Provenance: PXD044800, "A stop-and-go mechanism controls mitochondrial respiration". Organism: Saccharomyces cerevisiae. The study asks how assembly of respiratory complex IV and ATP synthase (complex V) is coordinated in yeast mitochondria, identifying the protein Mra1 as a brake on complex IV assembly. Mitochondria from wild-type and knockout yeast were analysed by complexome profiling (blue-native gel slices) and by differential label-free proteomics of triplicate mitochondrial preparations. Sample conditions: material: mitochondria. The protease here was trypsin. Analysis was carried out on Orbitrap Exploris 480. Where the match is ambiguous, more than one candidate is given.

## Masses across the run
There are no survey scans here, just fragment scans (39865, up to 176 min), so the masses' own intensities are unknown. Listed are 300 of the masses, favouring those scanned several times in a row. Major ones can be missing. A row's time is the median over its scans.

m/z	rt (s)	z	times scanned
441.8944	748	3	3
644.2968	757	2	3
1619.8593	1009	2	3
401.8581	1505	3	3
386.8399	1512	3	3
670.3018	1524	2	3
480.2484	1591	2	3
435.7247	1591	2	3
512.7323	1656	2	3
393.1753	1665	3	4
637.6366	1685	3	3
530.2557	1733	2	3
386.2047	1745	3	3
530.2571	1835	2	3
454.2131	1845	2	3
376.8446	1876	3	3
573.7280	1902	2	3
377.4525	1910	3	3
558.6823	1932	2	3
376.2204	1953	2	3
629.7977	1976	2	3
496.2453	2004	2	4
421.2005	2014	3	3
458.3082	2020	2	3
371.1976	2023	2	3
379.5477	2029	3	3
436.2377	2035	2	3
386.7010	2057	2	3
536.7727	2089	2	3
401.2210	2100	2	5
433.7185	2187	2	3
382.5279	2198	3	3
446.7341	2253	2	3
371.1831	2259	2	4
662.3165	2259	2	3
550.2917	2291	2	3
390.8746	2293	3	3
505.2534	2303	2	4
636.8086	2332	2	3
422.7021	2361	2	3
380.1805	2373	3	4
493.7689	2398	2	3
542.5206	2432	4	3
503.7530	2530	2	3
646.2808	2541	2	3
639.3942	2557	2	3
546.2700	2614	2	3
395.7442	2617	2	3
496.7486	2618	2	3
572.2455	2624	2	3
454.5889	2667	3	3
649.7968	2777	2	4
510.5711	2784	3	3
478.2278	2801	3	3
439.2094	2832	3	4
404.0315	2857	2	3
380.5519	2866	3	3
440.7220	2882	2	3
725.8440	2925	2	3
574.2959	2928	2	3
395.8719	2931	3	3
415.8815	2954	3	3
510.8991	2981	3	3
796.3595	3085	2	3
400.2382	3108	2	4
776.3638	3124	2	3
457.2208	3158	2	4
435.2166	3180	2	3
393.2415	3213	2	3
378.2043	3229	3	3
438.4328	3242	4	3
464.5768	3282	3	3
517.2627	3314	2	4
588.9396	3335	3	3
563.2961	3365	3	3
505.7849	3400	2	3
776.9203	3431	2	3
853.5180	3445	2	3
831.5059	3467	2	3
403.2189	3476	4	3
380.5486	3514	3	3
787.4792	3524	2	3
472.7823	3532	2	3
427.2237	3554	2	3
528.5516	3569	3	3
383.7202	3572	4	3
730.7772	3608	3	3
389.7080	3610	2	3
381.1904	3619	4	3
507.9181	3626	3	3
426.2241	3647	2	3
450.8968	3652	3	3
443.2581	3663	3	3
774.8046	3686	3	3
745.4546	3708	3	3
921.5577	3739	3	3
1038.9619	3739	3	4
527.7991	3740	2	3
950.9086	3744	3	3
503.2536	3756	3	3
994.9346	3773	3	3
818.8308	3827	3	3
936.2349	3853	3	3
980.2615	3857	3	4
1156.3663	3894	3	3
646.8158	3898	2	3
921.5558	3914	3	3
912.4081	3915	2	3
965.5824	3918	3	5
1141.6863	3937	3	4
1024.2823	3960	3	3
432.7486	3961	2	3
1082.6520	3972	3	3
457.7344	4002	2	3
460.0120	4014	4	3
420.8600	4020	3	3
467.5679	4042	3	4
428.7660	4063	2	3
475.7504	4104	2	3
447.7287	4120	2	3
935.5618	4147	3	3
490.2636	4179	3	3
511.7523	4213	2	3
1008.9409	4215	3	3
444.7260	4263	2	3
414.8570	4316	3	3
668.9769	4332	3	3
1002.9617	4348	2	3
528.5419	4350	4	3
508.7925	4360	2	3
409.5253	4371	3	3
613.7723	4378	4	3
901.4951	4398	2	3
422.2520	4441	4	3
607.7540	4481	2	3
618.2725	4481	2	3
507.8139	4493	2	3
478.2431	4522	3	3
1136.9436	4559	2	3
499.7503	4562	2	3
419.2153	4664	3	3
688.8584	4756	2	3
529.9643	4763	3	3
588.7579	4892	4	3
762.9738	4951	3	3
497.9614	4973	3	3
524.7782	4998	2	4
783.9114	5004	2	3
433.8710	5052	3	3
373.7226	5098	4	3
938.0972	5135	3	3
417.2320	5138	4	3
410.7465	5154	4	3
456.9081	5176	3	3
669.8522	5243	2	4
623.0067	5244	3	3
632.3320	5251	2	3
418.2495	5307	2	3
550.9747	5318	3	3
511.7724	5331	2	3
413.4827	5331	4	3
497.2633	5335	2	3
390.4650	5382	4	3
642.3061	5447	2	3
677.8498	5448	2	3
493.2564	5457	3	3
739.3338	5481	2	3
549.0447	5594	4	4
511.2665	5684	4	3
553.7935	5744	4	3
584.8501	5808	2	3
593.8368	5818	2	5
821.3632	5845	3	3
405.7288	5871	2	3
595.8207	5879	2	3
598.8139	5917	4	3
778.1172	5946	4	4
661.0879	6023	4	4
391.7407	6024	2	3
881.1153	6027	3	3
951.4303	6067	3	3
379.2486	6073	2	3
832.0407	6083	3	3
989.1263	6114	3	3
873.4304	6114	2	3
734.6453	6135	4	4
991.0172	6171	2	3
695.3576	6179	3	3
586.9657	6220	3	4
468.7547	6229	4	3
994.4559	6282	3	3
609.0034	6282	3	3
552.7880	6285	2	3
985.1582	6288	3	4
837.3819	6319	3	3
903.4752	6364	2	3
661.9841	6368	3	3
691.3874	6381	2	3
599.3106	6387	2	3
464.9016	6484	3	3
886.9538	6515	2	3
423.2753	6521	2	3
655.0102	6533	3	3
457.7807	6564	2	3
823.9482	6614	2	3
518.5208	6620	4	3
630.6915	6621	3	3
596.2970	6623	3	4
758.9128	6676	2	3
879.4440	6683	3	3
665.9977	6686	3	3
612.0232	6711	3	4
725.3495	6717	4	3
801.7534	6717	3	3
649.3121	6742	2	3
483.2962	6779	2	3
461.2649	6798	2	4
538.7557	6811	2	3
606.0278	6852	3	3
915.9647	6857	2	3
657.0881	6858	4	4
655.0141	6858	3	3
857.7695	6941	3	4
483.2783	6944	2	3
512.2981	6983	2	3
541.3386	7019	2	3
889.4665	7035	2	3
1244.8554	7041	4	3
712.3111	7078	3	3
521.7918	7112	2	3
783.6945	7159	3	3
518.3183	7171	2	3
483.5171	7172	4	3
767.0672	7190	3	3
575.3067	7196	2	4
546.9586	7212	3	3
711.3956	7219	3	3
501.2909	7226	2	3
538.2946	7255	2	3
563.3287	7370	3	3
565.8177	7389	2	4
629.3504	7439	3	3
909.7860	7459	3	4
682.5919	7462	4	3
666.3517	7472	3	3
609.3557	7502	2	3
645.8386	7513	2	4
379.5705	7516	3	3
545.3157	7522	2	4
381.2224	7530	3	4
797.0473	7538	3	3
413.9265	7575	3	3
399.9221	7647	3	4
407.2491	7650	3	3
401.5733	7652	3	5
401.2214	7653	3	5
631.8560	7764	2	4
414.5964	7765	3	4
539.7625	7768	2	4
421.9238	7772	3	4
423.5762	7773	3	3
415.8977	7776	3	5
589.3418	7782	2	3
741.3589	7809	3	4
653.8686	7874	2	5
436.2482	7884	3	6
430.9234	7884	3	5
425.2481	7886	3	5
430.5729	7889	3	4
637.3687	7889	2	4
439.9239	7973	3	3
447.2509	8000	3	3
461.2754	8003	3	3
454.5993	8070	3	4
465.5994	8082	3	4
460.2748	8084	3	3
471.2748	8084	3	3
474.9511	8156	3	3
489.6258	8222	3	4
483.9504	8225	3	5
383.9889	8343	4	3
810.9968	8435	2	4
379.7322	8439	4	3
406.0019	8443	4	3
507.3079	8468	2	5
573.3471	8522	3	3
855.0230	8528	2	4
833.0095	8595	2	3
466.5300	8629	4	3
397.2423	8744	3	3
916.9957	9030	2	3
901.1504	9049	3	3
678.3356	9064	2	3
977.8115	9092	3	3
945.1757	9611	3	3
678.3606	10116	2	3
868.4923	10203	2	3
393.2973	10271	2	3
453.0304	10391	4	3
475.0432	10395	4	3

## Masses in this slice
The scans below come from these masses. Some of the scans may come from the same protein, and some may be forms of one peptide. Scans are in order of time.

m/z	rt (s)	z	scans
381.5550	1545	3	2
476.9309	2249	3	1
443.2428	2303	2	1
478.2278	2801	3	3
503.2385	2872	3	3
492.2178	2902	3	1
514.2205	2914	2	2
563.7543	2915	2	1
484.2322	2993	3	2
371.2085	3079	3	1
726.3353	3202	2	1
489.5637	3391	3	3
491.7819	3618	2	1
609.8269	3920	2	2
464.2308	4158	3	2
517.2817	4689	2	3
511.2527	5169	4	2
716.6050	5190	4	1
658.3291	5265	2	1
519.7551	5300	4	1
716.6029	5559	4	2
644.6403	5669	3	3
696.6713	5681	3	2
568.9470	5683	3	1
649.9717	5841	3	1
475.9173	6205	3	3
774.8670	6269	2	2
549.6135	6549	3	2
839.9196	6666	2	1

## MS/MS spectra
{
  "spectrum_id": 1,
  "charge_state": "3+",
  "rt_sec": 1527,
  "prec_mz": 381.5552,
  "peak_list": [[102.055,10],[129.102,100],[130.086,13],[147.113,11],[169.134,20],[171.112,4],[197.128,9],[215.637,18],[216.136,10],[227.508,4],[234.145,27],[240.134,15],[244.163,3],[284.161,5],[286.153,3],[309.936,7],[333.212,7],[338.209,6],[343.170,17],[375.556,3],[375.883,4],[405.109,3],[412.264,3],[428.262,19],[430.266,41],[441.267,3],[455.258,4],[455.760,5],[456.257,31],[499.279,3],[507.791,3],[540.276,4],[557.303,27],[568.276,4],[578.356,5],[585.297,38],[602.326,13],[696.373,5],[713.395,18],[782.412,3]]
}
Proposed peptide: REGLEKPVSK
Posterior probability: 0.99
Alternative assignments: n/a
Identified fragments:
129.102,y1-H2O
430.266,y4
585.297,b5
456.257,b4
234.145,y2
557.303,a5
169.134,PV-CO internal
428.262,a4
215.637,y4++
713.395,b6
343.170,b3
130.086,y1-NH3
147.113,y1
216.136,y2-H2O
102.055,immonium E
197.128,PV internal
333.212,y3
696.373,b6-NH3
284.161,PVS internal
171.112,GL internal
375.883,precursor-NH3+++
455.258,b8++
568.276,b5-NH3
375.556,precursor-H2O+++
286.153,b2

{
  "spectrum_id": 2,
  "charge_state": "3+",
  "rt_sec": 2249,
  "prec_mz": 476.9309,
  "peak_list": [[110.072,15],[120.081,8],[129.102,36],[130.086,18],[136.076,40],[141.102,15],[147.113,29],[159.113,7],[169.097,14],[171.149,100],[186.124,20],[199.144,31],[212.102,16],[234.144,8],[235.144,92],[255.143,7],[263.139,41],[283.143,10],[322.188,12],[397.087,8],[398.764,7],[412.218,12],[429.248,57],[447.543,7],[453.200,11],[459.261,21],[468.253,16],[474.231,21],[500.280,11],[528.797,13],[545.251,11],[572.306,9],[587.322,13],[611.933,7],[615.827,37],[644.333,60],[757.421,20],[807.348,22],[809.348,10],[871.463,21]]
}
Proposed peptide: VVSSK(+57.02)NIGSAPNAK
Posterior probability: 0.90
Alternative assignments: n/a
Identified fragments:
171.149,a2
644.333,y7
429.248,y4
615.827,y12++
129.102,y1-H2O
199.144,b2
147.113,y1
474.231,SSK(+57.02)N internal
871.463,y9
757.421,y8
130.086,y1-NH3
212.102,PN internal
141.102,AP-CO internal
169.097,AP internal
587.322,y6
528.797,y10++
412.218,y4-NH3
500.280,y5
283.143,APN internal
572.306,y11++

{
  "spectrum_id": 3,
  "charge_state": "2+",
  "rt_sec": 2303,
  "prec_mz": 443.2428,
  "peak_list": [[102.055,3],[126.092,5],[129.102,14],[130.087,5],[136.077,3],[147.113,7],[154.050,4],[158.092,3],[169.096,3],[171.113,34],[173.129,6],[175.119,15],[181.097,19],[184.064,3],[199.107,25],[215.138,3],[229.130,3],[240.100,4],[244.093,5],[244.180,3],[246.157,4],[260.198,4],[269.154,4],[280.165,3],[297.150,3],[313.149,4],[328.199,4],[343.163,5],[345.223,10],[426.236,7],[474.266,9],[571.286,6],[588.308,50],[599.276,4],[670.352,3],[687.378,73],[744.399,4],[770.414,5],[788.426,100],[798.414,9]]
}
Proposed peptide: PTVNEVAR
Posterior probability: 0.99
Alternative assignments: n/a
Identified fragments:
788.426,y7
687.378,y6
588.308,y5
171.113,a2
199.107,b2
181.097,b2-H2O
175.119,y1
345.223,y3
474.266,y4
571.286,y5-NH3
770.414,y7-H2O
343.163,VNE internal
244.093,NE internal
328.199,y3-NH3
246.157,y2
158.092,y1-NH3
670.352,y6-NH3
280.165,b3-H2O
229.130,y2-NH3
102.055,immonium E

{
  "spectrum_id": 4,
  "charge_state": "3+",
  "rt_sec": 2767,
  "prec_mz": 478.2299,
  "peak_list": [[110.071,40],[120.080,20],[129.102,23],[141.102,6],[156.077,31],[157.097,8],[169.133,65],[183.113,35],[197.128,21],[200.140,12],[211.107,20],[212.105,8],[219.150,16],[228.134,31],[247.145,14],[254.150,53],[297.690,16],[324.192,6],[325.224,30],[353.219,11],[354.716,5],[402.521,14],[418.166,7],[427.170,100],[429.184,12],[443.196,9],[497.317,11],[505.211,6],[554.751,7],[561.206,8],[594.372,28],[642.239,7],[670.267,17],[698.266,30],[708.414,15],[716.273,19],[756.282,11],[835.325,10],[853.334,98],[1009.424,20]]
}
Proposed peptide: LNPVGVPNDD(-18.01)HHH
Posterior probability: 0.45
Alternative assignments: LNPVGVPND(-18.01)DHHH (0.45)
Positional isomers that this scan does not fully resolve.
Identified fragments (first sequence):
427.170,y7++
853.334,y7
169.133,PV-CO internal
254.150,PVG internal
110.071,immonium H
156.077,y1
228.134,b2
698.266,PNDD(-18.01)HH internal
129.102,VG-CO internal
197.128,PV internal
211.107,b2-NH3
1009.424,y9
402.521,y11+++
200.140,a2
756.282,y6
353.219,PVGV internal
835.325,y7-H2O
561.206,PNDD(-18.01)H internal
157.097,VG internal
212.105,NP internal
554.751,y10++
642.239,y5
418.166,y7-H2O++
505.211,y9++

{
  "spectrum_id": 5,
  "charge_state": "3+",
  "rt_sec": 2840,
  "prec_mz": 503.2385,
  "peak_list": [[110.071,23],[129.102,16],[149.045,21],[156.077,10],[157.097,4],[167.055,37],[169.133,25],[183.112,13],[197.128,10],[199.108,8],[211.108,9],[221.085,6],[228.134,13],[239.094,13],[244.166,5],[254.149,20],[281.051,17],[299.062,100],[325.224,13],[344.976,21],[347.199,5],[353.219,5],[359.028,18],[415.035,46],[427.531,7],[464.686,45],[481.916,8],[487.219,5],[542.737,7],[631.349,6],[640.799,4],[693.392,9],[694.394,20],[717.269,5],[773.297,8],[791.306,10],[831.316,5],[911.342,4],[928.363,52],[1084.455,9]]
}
Proposed peptide: LNPVGVPNDDHH(+57.02)H
Posterior probability: 0.35
Alternative assignments: LNPVGVPNDDH(+57.02)HH (0.35); another sequence or form (0.30)
Positional isomers that this scan does not fully resolve.
Identified fragments (first sequence):
928.363,y7
464.686,y7++
110.071,immonium H
254.149,PVG internal
228.134,b2
156.077,y1
211.108,b2-NH3
1084.455,y9
773.297,PNDDHH(+57.02) internal
427.531,y11+++
542.737,y9++
831.316,y6
353.219,PVGV internal
487.219,y3
717.269,y5
640.799,y11++
911.342,y7-NH3

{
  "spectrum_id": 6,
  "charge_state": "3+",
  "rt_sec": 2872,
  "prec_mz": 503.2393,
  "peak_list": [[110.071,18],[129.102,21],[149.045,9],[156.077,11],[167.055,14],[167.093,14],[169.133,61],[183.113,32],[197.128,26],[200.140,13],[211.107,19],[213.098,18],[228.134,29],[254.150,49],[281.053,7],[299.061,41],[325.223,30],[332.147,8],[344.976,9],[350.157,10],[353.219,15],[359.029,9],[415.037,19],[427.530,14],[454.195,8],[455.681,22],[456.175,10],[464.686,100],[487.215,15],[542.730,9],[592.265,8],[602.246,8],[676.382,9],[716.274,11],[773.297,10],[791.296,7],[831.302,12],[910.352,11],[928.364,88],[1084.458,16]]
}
Proposed peptide: LNPVGVPNDDHHH(+57.02)
Posterior probability: 0.55
Alternative assignments: LNPVGVPNDDHH(+57.02)H (0.20); another sequence or form (0.25)
Positional isomers that this scan does not fully resolve.
Identified fragments (first sequence):
464.686,y7++
928.364,y7
169.133,PV-CO internal
254.150,PVG internal
228.134,b2
197.128,PV internal
455.681,y7-H2O++
211.107,b2-NH3
213.098,y1
110.071,immonium H
1084.458,y9
353.219,PVGV internal
487.215,y3
427.530,y11+++
200.140,a2
910.352,y7-H2O
716.274,PNDDHH internal
456.175,y7-NH3++
350.157,y2
542.730,y9++
332.147,y2-H2O
602.246,y4
592.265,y10++

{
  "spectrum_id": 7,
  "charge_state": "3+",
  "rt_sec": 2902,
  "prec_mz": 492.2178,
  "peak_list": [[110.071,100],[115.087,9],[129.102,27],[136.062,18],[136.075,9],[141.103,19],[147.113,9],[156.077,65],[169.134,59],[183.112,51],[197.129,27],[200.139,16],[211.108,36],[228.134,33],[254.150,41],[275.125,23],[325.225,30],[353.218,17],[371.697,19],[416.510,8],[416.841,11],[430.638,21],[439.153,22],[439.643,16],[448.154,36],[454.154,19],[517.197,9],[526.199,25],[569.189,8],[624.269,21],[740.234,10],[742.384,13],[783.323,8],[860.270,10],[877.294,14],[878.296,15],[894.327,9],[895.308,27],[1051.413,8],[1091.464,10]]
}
Proposed peptide: LNPVGVPNDDHHH, carrying an aluminium ion in place of three protons (+23.958 Da) at an undetermined site
Posterior probability: 0.40
Alternative assignments: another sequence or form (0.60)
Identified fragments:
110.071,immonium H
156.077,y1
169.134,PV-CO internal
254.150,PVG internal
211.108,b2-NH3
448.154,y7++
228.134,b2
895.308,y7
197.129,PV internal
526.199,y9++
275.125,y2-H2O
439.153,y7-H2O++
353.218,PVGV internal
200.139,a2
439.643,y7-NH3++
878.296,y7-H2O M+1
877.294,y7-H2O
416.841,y11+++ M+1
740.234,PNDD(+23.96)HH internal
517.197,y9-H2O++
416.510,y11+++

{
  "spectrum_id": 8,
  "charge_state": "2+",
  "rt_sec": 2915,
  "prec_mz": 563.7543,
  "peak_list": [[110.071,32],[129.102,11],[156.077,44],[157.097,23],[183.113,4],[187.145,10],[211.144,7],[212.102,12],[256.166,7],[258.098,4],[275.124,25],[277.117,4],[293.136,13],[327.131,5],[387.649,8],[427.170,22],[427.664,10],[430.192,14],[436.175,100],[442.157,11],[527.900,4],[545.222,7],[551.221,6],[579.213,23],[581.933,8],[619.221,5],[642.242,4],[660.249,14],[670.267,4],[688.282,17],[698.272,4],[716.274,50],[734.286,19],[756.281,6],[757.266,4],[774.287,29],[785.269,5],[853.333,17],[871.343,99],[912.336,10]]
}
Proposed peptide: VGVPNDDHHH
Posterior probability: 0.99
Alternative assignments: n/a
Identified fragments:
436.175,y7++
871.343,y7
716.274,PNDDHH internal
156.077,y1
110.071,immonium H
774.287,y6
275.124,y2-H2O
157.097,b2
579.213,PNDDH internal
427.170,y7-H2O++
853.333,y7-H2O
660.249,y5
430.192,y3
293.136,y2
212.102,PN internal
129.102,a2
442.157,PNDD internal
427.664,y7-NH3++
387.649,y6++
256.166,b3
545.222,y4
756.281,y6-H2O
327.131,PND internal
757.266,y6-NH3
642.242,y5-H2O

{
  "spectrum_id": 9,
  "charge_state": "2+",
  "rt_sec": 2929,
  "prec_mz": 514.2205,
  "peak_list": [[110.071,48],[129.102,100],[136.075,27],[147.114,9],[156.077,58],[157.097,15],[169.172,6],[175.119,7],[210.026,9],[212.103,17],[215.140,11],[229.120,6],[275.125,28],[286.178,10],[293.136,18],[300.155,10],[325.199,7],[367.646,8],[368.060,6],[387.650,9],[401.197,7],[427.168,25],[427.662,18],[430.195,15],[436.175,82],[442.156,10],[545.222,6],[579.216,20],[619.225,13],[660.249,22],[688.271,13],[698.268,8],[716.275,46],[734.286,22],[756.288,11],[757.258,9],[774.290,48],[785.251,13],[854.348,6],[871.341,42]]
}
Compared with scan 8, the neutral mass is about 99.07 Da lighter. Shared peaks include that scan's y2, y3, y4, y5, y6, y6++, y7 and y7++. Moved by the same mass: that scan's b3 to 157.097 (b2 here).
Proposed peptide: GVPNDDHHH
Posterior probability: 0.99
Alternative assignments: n/a
Identified fragments:
129.102,a2
436.175,y7++
156.077,y1
110.071,immonium H
774.290,y6
716.275,PNDDHH internal
871.341,y7
275.125,y2-H2O
427.168,y7-H2O++
660.249,y5
579.216,PNDDH internal
427.662,y7-NH3++
293.136,y2
212.103,PN internal
157.097,b2
430.195,y3
756.288,y6-H2O
442.156,PNDD internal
757.258,y6-NH3
387.650,y6++
854.348,b8-H2O
545.222,y4

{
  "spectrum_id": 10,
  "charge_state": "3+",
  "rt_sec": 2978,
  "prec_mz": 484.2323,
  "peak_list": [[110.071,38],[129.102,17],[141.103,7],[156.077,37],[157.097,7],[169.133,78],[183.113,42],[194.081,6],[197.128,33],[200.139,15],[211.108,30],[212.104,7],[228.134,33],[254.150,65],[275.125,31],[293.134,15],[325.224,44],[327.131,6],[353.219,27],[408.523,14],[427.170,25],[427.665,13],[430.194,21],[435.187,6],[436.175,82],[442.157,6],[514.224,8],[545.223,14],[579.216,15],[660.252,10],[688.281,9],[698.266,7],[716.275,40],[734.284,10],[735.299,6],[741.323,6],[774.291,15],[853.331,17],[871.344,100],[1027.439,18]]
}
Compared with scan 8, the neutral mass is about 324.18 Da heavier. The peaks in common include that scan's y1, y2, y3, y4, y5, y6, y7 and y7++.
Proposed peptide: LNPVGVPNDDHHH
Posterior probability: 0.99
Alternative assignments: n/a
Identified fragments:
871.344,y7
436.175,y7++
169.133,PV-CO internal
254.150,PVG internal
716.275,PNDDHH internal
110.071,immonium H
156.077,y1
228.134,b2
197.128,PV internal
275.125,y2-H2O
211.108,b2-NH3
353.219,PVGV internal
427.170,y7-H2O++
430.194,y3
1027.439,y9
129.102,VG-CO internal
853.331,y7-H2O
774.291,y6
579.216,PNDDH internal
200.139,a2
293.134,y2
408.523,y11+++
545.223,y4
427.665,y7-NH3++
660.252,y5
514.224,y9++
157.097,VG internal
212.104,NP internal
442.157,PNDD internal
327.131,PND internal

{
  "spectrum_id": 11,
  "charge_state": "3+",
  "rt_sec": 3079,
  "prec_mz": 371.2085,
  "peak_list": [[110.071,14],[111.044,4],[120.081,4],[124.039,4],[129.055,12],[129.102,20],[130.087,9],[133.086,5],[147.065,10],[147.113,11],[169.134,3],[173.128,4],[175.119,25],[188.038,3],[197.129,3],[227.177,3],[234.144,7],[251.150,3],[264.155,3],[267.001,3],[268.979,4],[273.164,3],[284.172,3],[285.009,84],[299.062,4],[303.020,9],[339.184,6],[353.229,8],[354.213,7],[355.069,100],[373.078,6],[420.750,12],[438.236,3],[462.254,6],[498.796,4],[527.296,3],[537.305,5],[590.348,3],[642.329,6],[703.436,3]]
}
Proposed peptide: DGVHIKDLSK
Posterior probability: 0.99
Alternative assignments: n/a
Identified fragments:
129.102,y1-H2O
110.071,immonium H
420.750,y7++
147.113,y1
130.087,y1-NH3
234.144,y2
462.254,y4
498.796,y9++
590.348,y5
703.436,y6

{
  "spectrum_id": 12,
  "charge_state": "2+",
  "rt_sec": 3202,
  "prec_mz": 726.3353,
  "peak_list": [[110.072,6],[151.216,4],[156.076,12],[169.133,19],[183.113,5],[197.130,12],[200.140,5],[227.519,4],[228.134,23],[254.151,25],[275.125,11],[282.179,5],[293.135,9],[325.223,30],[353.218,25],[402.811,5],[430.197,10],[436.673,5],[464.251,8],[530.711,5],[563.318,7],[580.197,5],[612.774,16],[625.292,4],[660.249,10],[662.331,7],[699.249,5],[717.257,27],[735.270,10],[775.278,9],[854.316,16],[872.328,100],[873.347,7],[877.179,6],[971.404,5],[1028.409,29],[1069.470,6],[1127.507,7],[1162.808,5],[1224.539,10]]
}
Against scan 10, the neutral mass is about 0.98 Da heavier. Shared peaks include scan 10's b2, y1, y2, y3 and y5. Shifted by that mass, divided by the ion's charge: that scan's y6 to 775.278, y7 to 872.328, y7++ to 436.673, y9 to 1028.409.
Proposed peptide: LNPVGVPN(+0.98)DDHHH
Posterior probability: 0.98
Alternative assignments: n/a
Identified fragments:
872.328,y7
1028.409,y9
717.257,PN(+0.98)DDHH internal
254.151,PVG internal
353.218,PVGV internal
228.134,b2
169.133,PV-CO internal
854.316,y7-H2O
612.774,y11++
156.076,y1
197.130,PV internal
275.125,y2-H2O
1224.539,y11
430.197,y3
660.249,y5
775.278,y6
293.135,y2
464.251,b5-NH3
563.318,b6-NH3
1127.507,y10
110.072,immonium H
580.197,PN(+0.98)DDH internal
436.673,y7++
971.404,y8
200.140,a2

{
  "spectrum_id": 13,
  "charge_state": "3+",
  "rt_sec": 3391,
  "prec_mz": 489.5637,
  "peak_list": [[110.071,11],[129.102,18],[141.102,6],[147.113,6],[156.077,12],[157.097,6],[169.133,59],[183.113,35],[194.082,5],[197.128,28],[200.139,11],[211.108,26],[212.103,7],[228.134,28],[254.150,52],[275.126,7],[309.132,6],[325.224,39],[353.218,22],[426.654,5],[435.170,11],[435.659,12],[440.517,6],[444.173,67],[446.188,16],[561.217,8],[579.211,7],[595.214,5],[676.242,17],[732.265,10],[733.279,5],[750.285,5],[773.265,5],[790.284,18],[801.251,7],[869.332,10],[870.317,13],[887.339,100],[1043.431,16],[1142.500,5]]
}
Relative to scan 10, the neutral mass is about 15.99 Da heavier. The peaks in common include that scan's b2 and y1. Moved by the same mass: that scan's y2 to 309.132, y3 to 446.188, y4 to 561.217, y5 to 676.242, y6 to 790.284.
Proposed peptide: LNPVGVPNDDHH(+15.99)H
Posterior probability: 0.55
Alternative assignments: LNPVGVPNDDH(+15.99)HH (0.10); LNPVGVPNDDHHH(+15.99) (0.05); another sequence or form (0.30)
Positional isomers that this scan does not fully resolve.
Identified fragments (first sequence):
887.339,y7
444.173,y7++
169.133,PV-CO internal
254.150,PVG internal
228.134,b2
197.128,PV internal
211.108,b2-NH3
353.218,PVGV internal
129.102,VG-CO internal
790.284,y6
676.242,y5
1043.431,y9
446.188,y3
870.317,y7-NH3
435.659,y7-NH3++
156.077,y1
200.139,a2
110.071,immonium H
435.170,y7-H2O++
732.265,PNDDHH(+15.99) internal
869.332,y7-H2O
561.217,y4
212.103,NP internal
579.211,PNDDH internal
309.132,y2
157.097,VG internal
773.265,y6-NH3
1142.500,y10

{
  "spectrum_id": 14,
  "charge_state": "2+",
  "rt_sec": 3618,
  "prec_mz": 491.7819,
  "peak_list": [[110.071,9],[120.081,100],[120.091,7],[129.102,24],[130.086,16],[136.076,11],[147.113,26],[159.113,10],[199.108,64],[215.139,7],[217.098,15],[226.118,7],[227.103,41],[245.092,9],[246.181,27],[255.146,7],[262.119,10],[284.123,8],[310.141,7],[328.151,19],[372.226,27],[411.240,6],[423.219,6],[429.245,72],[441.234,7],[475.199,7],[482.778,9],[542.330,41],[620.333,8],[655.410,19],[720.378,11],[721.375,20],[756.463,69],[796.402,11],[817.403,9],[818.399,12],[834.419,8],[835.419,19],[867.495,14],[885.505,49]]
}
Proposed peptide: PETLIGPGAK
Posterior probability: 0.99
Alternative assignments: n/a
Identified fragments:
429.245,y5
756.463,y8
199.108,a2
885.505,y9
542.330,y6
227.103,b2
372.226,y4
147.113,y1
129.102,y1-H2O
328.151,b3
655.410,y7
130.086,y1-NH3
867.495,y9-H2O
482.778,precursor-H2O++
226.118,PGA internal
310.141,b3-H2O
215.139,TL internal
441.234,b4
423.219,b4-H2O

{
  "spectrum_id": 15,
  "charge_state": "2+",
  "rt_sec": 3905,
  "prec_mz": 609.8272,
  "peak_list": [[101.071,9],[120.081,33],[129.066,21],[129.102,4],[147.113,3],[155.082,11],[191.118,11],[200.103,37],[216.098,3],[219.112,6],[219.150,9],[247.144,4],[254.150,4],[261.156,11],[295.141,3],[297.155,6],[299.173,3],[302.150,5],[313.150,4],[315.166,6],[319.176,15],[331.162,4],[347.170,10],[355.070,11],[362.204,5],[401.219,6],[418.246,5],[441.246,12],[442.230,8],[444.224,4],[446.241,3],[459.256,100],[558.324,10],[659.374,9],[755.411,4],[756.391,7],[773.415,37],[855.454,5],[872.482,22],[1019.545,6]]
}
Proposed peptide: GAAFVNTVPTNK
Posterior probability: 0.99
Alternative assignments: n/a
Identified fragments:
459.256,y4
200.103,b3
773.415,y7
120.081,immonium F
872.482,y8
129.066,b2
319.176,a4
441.246,y4-H2O
261.156,y2
191.118,AF-CO internal
347.170,b4
558.324,y5
219.150,FV-CO internal
101.071,a2
659.374,y6
442.230,y4-NH3
756.391,y7-NH3
315.166,VNT internal
219.112,AF internal
297.155,VNT-H2O internal
1019.545,y9
362.204,y3
855.454,y8-NH3
418.246,a5
313.150,PTN internal
129.102,y1-H2O
755.411,y7-H2O
247.144,FV internal
446.241,b5
216.098,NT internal
147.113,y1
295.141,PTN-H2O internal

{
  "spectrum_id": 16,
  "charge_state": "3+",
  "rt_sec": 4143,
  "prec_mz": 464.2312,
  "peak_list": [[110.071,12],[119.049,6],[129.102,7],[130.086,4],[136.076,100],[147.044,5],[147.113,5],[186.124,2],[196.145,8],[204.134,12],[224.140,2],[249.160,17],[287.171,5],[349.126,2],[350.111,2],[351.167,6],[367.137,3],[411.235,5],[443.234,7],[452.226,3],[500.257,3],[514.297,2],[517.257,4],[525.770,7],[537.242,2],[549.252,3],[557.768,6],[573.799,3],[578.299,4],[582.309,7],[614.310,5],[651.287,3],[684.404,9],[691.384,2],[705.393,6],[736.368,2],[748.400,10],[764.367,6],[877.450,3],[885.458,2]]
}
Proposed peptide: YLDNHGLNIM(+15.99)GK
Posterior probability: 0.99
Alternative assignments: n/a
Identified fragments:
136.076,immonium Y
249.160,a2
204.134,y2
110.071,immonium H
748.400,y7
684.404,y7-CH4SO
129.102,y1-H2O
582.309,y11-CH4SO++
443.234,y8++
525.770,y10-CH4SO++
557.768,y10++
351.167,y3
614.310,y11++
411.235,y8-CH4SO++
287.171,y3-CH4SO
147.113,y1
578.299,y5
130.086,y1-NH3
549.252,y10-NH3++
367.137,DNH internal
500.257,y9++
514.297,y5-CH4SO
186.124,y2-H2O
885.458,y8
691.384,y6

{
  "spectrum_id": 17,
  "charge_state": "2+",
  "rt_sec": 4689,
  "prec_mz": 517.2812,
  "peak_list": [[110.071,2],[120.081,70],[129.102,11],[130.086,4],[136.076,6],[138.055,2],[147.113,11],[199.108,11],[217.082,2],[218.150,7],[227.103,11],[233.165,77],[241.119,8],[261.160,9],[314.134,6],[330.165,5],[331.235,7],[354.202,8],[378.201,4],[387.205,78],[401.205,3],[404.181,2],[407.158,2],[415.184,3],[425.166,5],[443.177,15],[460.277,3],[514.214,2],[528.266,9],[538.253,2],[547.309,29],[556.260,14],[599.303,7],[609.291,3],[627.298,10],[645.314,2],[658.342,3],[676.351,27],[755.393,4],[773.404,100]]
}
Proposed peptide: FLPESELAK
Posterior probability: 0.99
Alternative assignments: n/a
Identified fragments:
773.404,y7
387.205,y7++
233.165,a2
120.081,immonium F
547.309,y5
676.351,y6
443.177,PESE internal
556.260,PESEL internal
147.113,y1
227.103,PE internal
199.108,PE-CO internal
129.102,y1-H2O
627.298,PESELA internal
261.160,b2
331.235,y3
218.150,y2
314.134,PES internal
330.165,y6-NH3++
130.086,y1-NH3
755.393,y7-H2O
378.201,y7-H2O++
401.205,SELA internal
658.342,y6-H2O
460.277,y4
217.082,ES internal

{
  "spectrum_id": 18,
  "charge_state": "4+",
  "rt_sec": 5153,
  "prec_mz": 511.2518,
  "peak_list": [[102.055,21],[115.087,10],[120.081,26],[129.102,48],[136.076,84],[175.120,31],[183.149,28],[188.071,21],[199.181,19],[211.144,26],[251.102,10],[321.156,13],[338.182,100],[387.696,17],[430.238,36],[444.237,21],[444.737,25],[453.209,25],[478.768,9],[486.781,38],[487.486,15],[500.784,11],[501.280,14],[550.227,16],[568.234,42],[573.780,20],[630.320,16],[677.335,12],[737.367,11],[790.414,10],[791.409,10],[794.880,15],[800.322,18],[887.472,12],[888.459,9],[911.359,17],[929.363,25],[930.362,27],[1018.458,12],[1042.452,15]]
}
Proposed peptide: KGTM(+15.99)KDPIIIESYD(-18.01)DYR
Posterior probability: 0.45
Alternative assignments: KGTM(+15.99)KDPIIIES(-18.01)YDDYR (0.40); another sequence or form (0.15)
Positional isomers that this scan does not fully resolve.
Identified fragments (first sequence):
338.182,y2
136.076,immonium Y
175.120,y1
183.149,PI-CO internal
930.362,y7 M+1
211.144,PI internal
929.363,y7
453.209,y3
444.237,b8++
102.055,immonium E
800.322,y6
387.696,b7++
911.359,y7-H2O
550.227,y4
1042.452,y8
321.156,y2-NH3
887.472,b8
677.335,b6
500.784,b9++
251.102,SY internal

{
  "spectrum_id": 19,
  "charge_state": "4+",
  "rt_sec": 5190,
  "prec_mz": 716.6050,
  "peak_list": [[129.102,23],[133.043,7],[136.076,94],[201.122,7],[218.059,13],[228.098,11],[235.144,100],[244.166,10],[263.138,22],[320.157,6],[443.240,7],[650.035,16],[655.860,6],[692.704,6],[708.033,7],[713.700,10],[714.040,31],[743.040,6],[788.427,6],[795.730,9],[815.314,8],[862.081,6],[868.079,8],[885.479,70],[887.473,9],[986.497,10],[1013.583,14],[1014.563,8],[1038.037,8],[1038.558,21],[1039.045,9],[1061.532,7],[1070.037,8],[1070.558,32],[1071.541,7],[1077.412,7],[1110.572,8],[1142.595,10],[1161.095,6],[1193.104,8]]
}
Proposed peptide: YVGC(+57.02)TGSPAGSHTIM(+15.99)W(+15.99)LKPTVNEVAR
Posterior probability: 0.30
Alternative assignments: another sequence or form (0.70)
Identified fragments:
235.144,a2
136.076,immonium Y
885.479,y8
263.138,b2
1013.583,y9
218.059,GC(+57.02) internal
713.700,y19+++
1070.037,y19++
133.043,immonium C(cam)
443.240,y8++
1061.532,y19-NH3++
201.122,TV internal
320.157,b3
655.860,y11-H2O++
788.427,y7

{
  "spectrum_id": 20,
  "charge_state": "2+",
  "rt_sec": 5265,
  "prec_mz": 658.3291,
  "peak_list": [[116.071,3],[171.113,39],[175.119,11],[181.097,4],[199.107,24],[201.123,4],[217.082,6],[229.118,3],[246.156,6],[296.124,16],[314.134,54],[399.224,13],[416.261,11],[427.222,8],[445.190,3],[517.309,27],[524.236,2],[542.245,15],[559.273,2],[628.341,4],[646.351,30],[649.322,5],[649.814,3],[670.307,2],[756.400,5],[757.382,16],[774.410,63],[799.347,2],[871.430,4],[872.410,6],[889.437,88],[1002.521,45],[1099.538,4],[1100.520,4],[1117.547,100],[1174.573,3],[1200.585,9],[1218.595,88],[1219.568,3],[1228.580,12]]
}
Proposed peptide: PTDLDQETGLAR
Posterior probability: 0.99
Alternative assignments: n/a
Identified fragments:
1117.547,y10
889.437,y8
1218.595,y11
774.410,y7
314.134,b3
1002.521,y9
171.113,a2
646.351,y6
517.309,y5
199.107,b2
296.124,b3-H2O
757.382,y7-NH3
542.245,b5
399.224,a4
416.261,y4
175.119,y1
1200.585,y11-H2O
427.222,b4
872.410,y8-NH3
217.082,TD internal
246.156,y2
649.322,precursor-H2O++
756.400,y7-H2O
181.097,b2-H2O
1100.520,y10-NH3
201.123,DL-CO internal
1099.538,y10-H2O
871.430,y8-H2O
628.341,y6-H2O
445.190,TDLD internal
649.814,precursor-NH3++
229.118,DL internal
670.307,b6
799.347,b7
559.273,y10++
524.236,b5-H2O

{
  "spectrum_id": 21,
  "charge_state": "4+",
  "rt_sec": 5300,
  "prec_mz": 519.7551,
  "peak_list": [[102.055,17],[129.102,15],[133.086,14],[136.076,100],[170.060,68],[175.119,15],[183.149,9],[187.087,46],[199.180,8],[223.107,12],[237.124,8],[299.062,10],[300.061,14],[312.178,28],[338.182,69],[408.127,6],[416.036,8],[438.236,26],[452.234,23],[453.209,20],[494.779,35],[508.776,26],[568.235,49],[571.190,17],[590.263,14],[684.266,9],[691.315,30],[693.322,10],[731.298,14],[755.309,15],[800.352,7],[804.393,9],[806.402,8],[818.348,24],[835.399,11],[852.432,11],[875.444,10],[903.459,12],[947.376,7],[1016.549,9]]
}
Proposed peptide: KGTM(+31.99)KDPIIIESYDDYR
Posterior probability: 0.85
Alternative assignments: another sequence or form (0.15)
Identified fragments:
136.076,immonium Y
338.182,y2
568.235,y4
508.776,b9++
452.234,b8++
453.209,y3
102.055,immonium E
175.119,y1
731.298,y5
903.459,b8
693.322,b6
1016.549,b9
947.376,y7

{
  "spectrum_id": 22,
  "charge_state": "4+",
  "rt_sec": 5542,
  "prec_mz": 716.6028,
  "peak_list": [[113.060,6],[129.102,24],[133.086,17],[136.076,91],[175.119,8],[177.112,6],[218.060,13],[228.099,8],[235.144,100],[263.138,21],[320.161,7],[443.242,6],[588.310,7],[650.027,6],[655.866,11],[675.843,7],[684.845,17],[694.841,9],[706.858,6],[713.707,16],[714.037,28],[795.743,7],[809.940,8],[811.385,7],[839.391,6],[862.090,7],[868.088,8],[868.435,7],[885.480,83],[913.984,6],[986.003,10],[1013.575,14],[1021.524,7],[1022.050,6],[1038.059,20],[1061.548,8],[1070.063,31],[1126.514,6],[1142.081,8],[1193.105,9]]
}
Proposed peptide: YVGC(+57.02)TGSPAGSHTIM(+15.99)W(+15.99)LKPTVNEVAR
Posterior probability: 0.35
Alternative assignments: another sequence or form (0.65)
Identified fragments:
235.144,a2
136.076,immonium Y
885.480,y8
1070.063,y19++
714.037,y19+++ M+1
263.138,b2
1038.059,y19-CH4SO++
713.707,y19+++
1013.575,y9
218.060,GC(+57.02) internal
655.866,y11-H2O++
986.003,y17++
1142.081,y21++
175.119,y1
1061.548,y19-NH3++
1021.524,y18++
320.161,b3
588.310,y5
443.242,y8++
913.984,y15++

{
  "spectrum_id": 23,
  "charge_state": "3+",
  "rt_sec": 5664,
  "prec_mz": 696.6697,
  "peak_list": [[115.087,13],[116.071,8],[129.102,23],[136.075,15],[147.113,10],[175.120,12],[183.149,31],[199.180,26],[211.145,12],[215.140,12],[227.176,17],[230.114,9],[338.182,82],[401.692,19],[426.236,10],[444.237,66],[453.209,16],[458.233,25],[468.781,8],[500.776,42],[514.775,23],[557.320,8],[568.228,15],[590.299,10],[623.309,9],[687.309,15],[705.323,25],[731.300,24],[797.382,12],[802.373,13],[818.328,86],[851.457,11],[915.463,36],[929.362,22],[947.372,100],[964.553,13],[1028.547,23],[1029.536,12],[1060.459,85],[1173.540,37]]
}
Relative to scan 21, this peptide measures about 12.00 Da heavier. The peaks in common include scan 21's y1, y2, y3, y4, y5 and y7. Moved by the same mass, divided by the ion's charge: that scan's b6 to 705.323, b8 to 915.463, b8++ to 458.233, b9 to 1028.547, b9++ to 514.775.
Proposed peptide: KGTM(+15.99)K(+27.99)DPIIIESYDDYR
Posterior probability: 0.70
Alternative assignments: (+27.99)-KGTM(+15.99)KDPIIIESYDDYR (0.10); K(+27.99)GTM(+15.99)KDPIIIESYDDYR (0.05); another sequence or form (0.15)
Positional isomers that this scan does not fully resolve.
Identified fragments (first sequence):
947.372,y7
818.328,y6
1060.459,y8
338.182,y2
1173.540,y9
915.463,b8
183.149,PI-CO internal
199.180,II-CO internal
705.323,b6
458.233,b8++
731.300,y5
514.775,b9++
1028.547,b9
929.362,y7-H2O
401.692,b7++
227.176,II internal
453.209,y3
687.309,b6-H2O
136.075,immonium Y
568.228,y4
802.373,b7
175.120,y1
211.145,PI internal
851.457,b8-CH4SO
590.299,b5

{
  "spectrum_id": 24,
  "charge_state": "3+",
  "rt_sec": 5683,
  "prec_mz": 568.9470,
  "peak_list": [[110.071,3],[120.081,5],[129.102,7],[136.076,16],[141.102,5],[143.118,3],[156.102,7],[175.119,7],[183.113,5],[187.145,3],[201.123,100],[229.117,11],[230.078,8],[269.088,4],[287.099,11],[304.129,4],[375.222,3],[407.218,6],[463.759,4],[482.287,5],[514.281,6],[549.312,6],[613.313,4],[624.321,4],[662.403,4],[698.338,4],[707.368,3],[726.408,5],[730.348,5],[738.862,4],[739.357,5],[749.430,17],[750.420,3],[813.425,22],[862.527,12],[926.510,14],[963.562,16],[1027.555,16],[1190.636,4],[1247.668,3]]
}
Proposed peptide: DIDNGYTLSLM(+15.99)YKR
Posterior probability: 0.99
Alternative assignments: n/a
Identified fragments:
201.123,a2
813.425,y6
749.430,y6-CH4SO
1027.555,y8
136.076,immonium Y
963.562,y8-CH4SO
926.510,y7
229.117,b2
287.099,DNG internal
230.078,DN internal
175.119,y1
514.281,y8++
407.218,y6++
549.312,y4-CH4SO
482.287,y8-CH4SO++
730.348,y12-NH3++
726.408,y5
739.357,y12++ M+1
463.759,y7++
738.862,y12++
624.321,y10++
613.313,y4
1190.636,y9
1247.668,y10

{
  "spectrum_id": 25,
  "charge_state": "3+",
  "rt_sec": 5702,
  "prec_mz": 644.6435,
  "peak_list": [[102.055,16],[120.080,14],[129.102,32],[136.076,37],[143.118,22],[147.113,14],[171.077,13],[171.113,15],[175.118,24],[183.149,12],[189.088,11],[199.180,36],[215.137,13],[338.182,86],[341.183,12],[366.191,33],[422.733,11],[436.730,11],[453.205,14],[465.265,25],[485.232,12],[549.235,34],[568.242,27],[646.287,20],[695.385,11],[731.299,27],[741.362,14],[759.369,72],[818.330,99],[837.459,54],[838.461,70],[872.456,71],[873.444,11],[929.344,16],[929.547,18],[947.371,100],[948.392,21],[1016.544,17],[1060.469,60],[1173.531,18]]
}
Compared with scan 21, this peptide measures about 144.08 Da lighter. The peaks in common include scan 21's y1, y2, y3, y4, y5 and y7. Shifted by that mass, divided by the ion's charge: scan 21's b6 to 549.235 (b5 here), b8 to 759.369 (b7 here), b9 to 872.456 (b8 here), b9++ to 436.730 (b8++ here).
Proposed peptide: GTM(+15.99)KDPIIIESYDDYR
Posterior probability: 0.90
Alternative assignments: n/a
Identified fragments:
947.371,y7
818.330,y6
338.182,y2
759.369,b7
872.456,b8
1060.469,y8
136.076,immonium Y
549.235,b5
568.242,y4
731.299,y5
175.118,y1
646.287,b6
1173.531,y9
102.055,immonium E
453.205,y3
741.362,b7-H2O
485.232,b5-CH4SO
341.183,KDP internal
436.730,b8++

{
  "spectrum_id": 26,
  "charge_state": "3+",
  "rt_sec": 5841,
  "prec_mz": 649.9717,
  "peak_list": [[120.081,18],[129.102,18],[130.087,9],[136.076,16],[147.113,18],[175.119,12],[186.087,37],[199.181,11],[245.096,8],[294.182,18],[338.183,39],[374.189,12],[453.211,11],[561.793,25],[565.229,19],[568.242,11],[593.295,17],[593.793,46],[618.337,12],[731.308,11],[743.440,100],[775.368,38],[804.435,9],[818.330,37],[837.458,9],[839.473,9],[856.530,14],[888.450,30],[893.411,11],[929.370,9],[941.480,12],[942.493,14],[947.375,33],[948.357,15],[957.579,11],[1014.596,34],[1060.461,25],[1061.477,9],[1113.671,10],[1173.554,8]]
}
Against scan 21, this peptide measures about 128.10 Da lighter. Shared peaks include that scan's y1, y2, y3, y4, y5 and y7. Shifted by that mass: that scan's b6 to 565.229 (b5 here), b8 to 775.368 (b7 here), b9 to 888.450 (b8 here).
Proposed peptide: GTM(+31.99)KDPIIIESYDDYR
Posterior probability: 0.85
Alternative assignments: another sequence or form (0.15)
Identified fragments:
338.183,y2
775.368,b7
818.330,y6
947.375,y7
888.450,b8
1060.461,y8
565.229,b5
136.076,immonium Y
175.119,y1
731.308,y5
453.211,y3
568.242,y4
929.370,y7-H2O
1173.554,y9

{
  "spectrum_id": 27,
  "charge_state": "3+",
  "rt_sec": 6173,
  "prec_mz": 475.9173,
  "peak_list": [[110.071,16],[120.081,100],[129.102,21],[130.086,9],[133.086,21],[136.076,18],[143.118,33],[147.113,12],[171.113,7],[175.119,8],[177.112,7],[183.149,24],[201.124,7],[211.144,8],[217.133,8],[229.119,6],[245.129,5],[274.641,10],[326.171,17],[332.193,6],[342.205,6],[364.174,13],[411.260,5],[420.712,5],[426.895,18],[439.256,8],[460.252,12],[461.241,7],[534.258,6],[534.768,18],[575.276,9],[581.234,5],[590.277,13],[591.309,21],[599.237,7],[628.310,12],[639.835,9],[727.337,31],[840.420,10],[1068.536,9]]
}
Proposed peptide: FPLDLIHEEGQK
Posterior probability: 0.99
Alternative assignments: n/a
Identified fragments:
120.081,immonium F
727.337,y6
183.149,PL-CO internal
591.309,y10++
129.102,y1-H2O
426.895,y11+++
534.768,y9++
326.171,PLD internal
110.071,immonium H
364.174,y6++
590.277,y5
147.113,y1
840.420,y7
1068.536,y9
639.835,y11++
130.086,y1-NH3
439.256,PLDL internal
211.144,PL internal
217.133,a2
461.241,y4
201.124,LD-CO internal
229.119,LD internal
342.205,LDL internal
332.193,y3
420.712,y7++
245.129,b2

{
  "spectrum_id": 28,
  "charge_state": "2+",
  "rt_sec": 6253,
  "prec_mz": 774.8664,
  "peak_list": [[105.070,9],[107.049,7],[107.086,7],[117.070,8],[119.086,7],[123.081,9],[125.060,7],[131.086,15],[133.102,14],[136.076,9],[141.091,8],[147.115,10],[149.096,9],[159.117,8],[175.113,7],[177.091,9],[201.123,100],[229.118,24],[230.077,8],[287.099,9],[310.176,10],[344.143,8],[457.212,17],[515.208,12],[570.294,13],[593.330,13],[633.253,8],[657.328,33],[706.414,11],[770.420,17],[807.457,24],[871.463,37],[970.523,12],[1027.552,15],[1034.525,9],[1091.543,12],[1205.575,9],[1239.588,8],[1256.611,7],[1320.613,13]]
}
Against scan 24, this peptide measures about 156.10 Da lighter. Shared peaks include that scan's b2. Shifted by that mass: that scan's y4 to 457.212 (y3 here), y5 to 570.294 (y4 here), y6 to 657.328 (y5 here), y7 to 770.420 (y6 here), y8 to 871.463 (y7 here).
Proposed peptide: DIDNGYTLSLM(+15.99)YK
Posterior probability: 0.99
Alternative assignments: n/a
Identified fragments:
201.123,a2
871.463,y7
657.328,y5
229.118,b2
807.457,y7-CH4SO
457.212,y3
770.420,y6
1027.552,y9-CH4SO
593.330,y5-CH4SO
570.294,y4
1320.613,y11
1091.543,y9
970.523,y8-CH4SO
515.208,b5
706.414,y6-CH4SO
147.115,y1
310.176,y2
136.076,immonium Y
287.099,DNG internal
1034.525,y8
1205.575,y10
344.143,b3
230.077,DN internal
1256.611,y11-CH4SO

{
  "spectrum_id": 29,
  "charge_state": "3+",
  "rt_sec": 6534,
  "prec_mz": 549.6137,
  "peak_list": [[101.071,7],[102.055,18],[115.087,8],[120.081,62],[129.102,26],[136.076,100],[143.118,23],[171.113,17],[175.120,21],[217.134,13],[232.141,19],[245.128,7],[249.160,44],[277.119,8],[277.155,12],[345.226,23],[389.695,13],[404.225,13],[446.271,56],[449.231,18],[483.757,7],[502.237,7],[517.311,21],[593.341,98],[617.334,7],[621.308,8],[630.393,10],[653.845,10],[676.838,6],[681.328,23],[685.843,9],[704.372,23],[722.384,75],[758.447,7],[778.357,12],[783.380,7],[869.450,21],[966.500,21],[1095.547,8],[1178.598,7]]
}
Proposed peptide: YLKM(+15.99)EPFEFTLGR
Posterior probability: 0.99
Alternative assignments: n/a
Identified fragments:
136.076,immonium Y
593.341,y5
722.384,y6
120.081,immonium F
446.271,y4
249.160,a2
681.328,b5
704.372,y6-H2O
345.226,y3
143.118,LG-CO internal
966.500,y8
869.450,y7
175.120,y1
232.141,y2
102.055,immonium E
171.113,LG internal
217.134,PF-CO internal
389.695,b6++
277.155,b2
653.845,y11-CH4SO++
685.843,y11++
1095.547,y9
277.119,FE internal
483.757,y8++
502.237,KM(+15.99)EP internal
245.128,PF internal
617.334,b5-CH4SO
676.838,y11-H2O++

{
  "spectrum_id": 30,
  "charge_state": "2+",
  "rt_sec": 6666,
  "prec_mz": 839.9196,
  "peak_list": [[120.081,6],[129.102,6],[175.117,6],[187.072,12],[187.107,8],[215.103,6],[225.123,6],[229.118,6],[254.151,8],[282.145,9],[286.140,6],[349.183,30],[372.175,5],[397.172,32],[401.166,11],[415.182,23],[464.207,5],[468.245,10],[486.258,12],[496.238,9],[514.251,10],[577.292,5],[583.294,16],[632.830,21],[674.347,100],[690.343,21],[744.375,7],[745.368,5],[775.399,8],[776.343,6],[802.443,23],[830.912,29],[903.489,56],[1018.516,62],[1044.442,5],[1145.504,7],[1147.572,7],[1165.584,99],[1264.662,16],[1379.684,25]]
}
Proposed peptide: EGIDVFDTKPLDSSR
Posterior probability: 0.99
Alternative assignments: n/a
Identified fragments:
674.347,y6
1165.584,y10
1018.516,y9
903.489,y8
397.172,b4-H2O
349.183,y3
830.912,precursor-H2O++
1379.684,y12
415.182,b4
802.443,y7
690.343,y12++
632.830,y11++
1264.662,y11
583.294,y10++
187.072,b2
486.258,a5
514.251,b5
282.145,b3-H2O
496.238,b5-H2O
187.107,DV-CO internal
775.399,y14++
1147.572,y10-H2O
215.103,DV internal
175.117,y1
120.081,immonium F
776.343,b7
229.118,ID internal
286.140,GID internal
577.292,y5
464.207,y4

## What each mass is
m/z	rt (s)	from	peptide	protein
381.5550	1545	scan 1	REGLEKPVSK	MRPL3
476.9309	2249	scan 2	VVSSK(+57.02)NIGSAPNAK	ATP17
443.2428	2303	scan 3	PTVNEVAR	COX4
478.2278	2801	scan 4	LNPVGVPNDD(-18.01)HHH (site uncertain)	COX4
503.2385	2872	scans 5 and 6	LNPVGVPNDDHHH(+57.02) (uncertain)	COX4, if the peptide is right
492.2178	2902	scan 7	LNPVGVPNDDHHH and an aluminium ion in place of three protons (+23.958 Da), position not fixed by the fragments (only a guess)	COX4, if the peptide is right
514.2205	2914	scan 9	GVPNDDHHH	COX4
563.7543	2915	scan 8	VGVPNDDHHH	COX4
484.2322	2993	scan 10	LNPVGVPNDDHHH	COX4
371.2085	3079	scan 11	DGVHIKDLSK	TIM50
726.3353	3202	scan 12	LNPVGVPN(+0.98)DDHHH	COX4
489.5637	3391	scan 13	LNPVGVPNDDHH(+15.99)H (uncertain)	COX4, if the peptide is right
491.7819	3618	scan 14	PETLIGPGAK	COX4
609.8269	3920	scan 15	GAAFVNTVPTNK	MRPL3
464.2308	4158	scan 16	YLDNHGLNIM(+15.99)GK	MRPL3
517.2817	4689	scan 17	FLPESELAK	MRPL3
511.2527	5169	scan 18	KGTM(+15.99)KDPIIIESYD(-18.01)DYR (site uncertain)	COX4
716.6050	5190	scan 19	YVGC(+57.02)TGSPAGSHTIM(+15.99)W(+15.99)LKPTVNEVAR (only a guess)	COX4, if the peptide is right
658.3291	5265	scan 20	PTDLDQETGLAR	COX4
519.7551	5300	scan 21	KGTM(+31.99)KDPIIIESYDDYR	COX4
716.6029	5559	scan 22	YVGC(+57.02)TGSPAGSHTIM(+15.99)W(+15.99)LKPTVNEVAR (only a guess)	COX4, if the peptide is right
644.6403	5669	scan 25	GTM(+15.99)KDPIIIESYDDYR	COX4
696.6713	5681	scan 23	KGTM(+15.99)K(+27.99)DPIIIESYDDYR (site uncertain)	COX4
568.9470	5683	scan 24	DIDNGYTLSLM(+15.99)YKR	TIM50
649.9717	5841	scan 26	GTM(+31.99)KDPIIIESYDDYR	COX4
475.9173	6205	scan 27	FPLDLIHEEGQK	TIM50
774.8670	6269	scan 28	DIDNGYTLSLM(+15.99)YK	TIM50
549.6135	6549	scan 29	YLKM(+15.99)EPFEFTLGR	MRPL3
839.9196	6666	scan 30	EGIDVFDTKPLDSSR	COX4

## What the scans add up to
- Scans 1, 15, 16, 17 and 29: 5 peptides of Large ribosomal subunit protein mL44 (MRPL3, P36516). These scans cover residues 64-72, 137-160, 216-228 and 313-322 of its 390 residues.
- Scans 3, 4, 8, 9, 10, 12, 14, 18, 20, 21, 23, 25, 26 and 30: 9 peptides of Cytochrome c oxidase subunit 4, mitochondrial (COX4, P04037). These scans cover residues 43-52, 57-68, 76-107, 126-133 and 143-155 of its 155 residues. Scans 5, 6, 7, 13, 19 and 22 may belong here too.
- Scans 11, 24, 27 and 28: 4 peptides of Mitochondrial import inner membrane translocase subunit TIM50 (TIM50, Q02776). These scans cover residues 146-159, 272-281 and 393-404 of its 476 residues.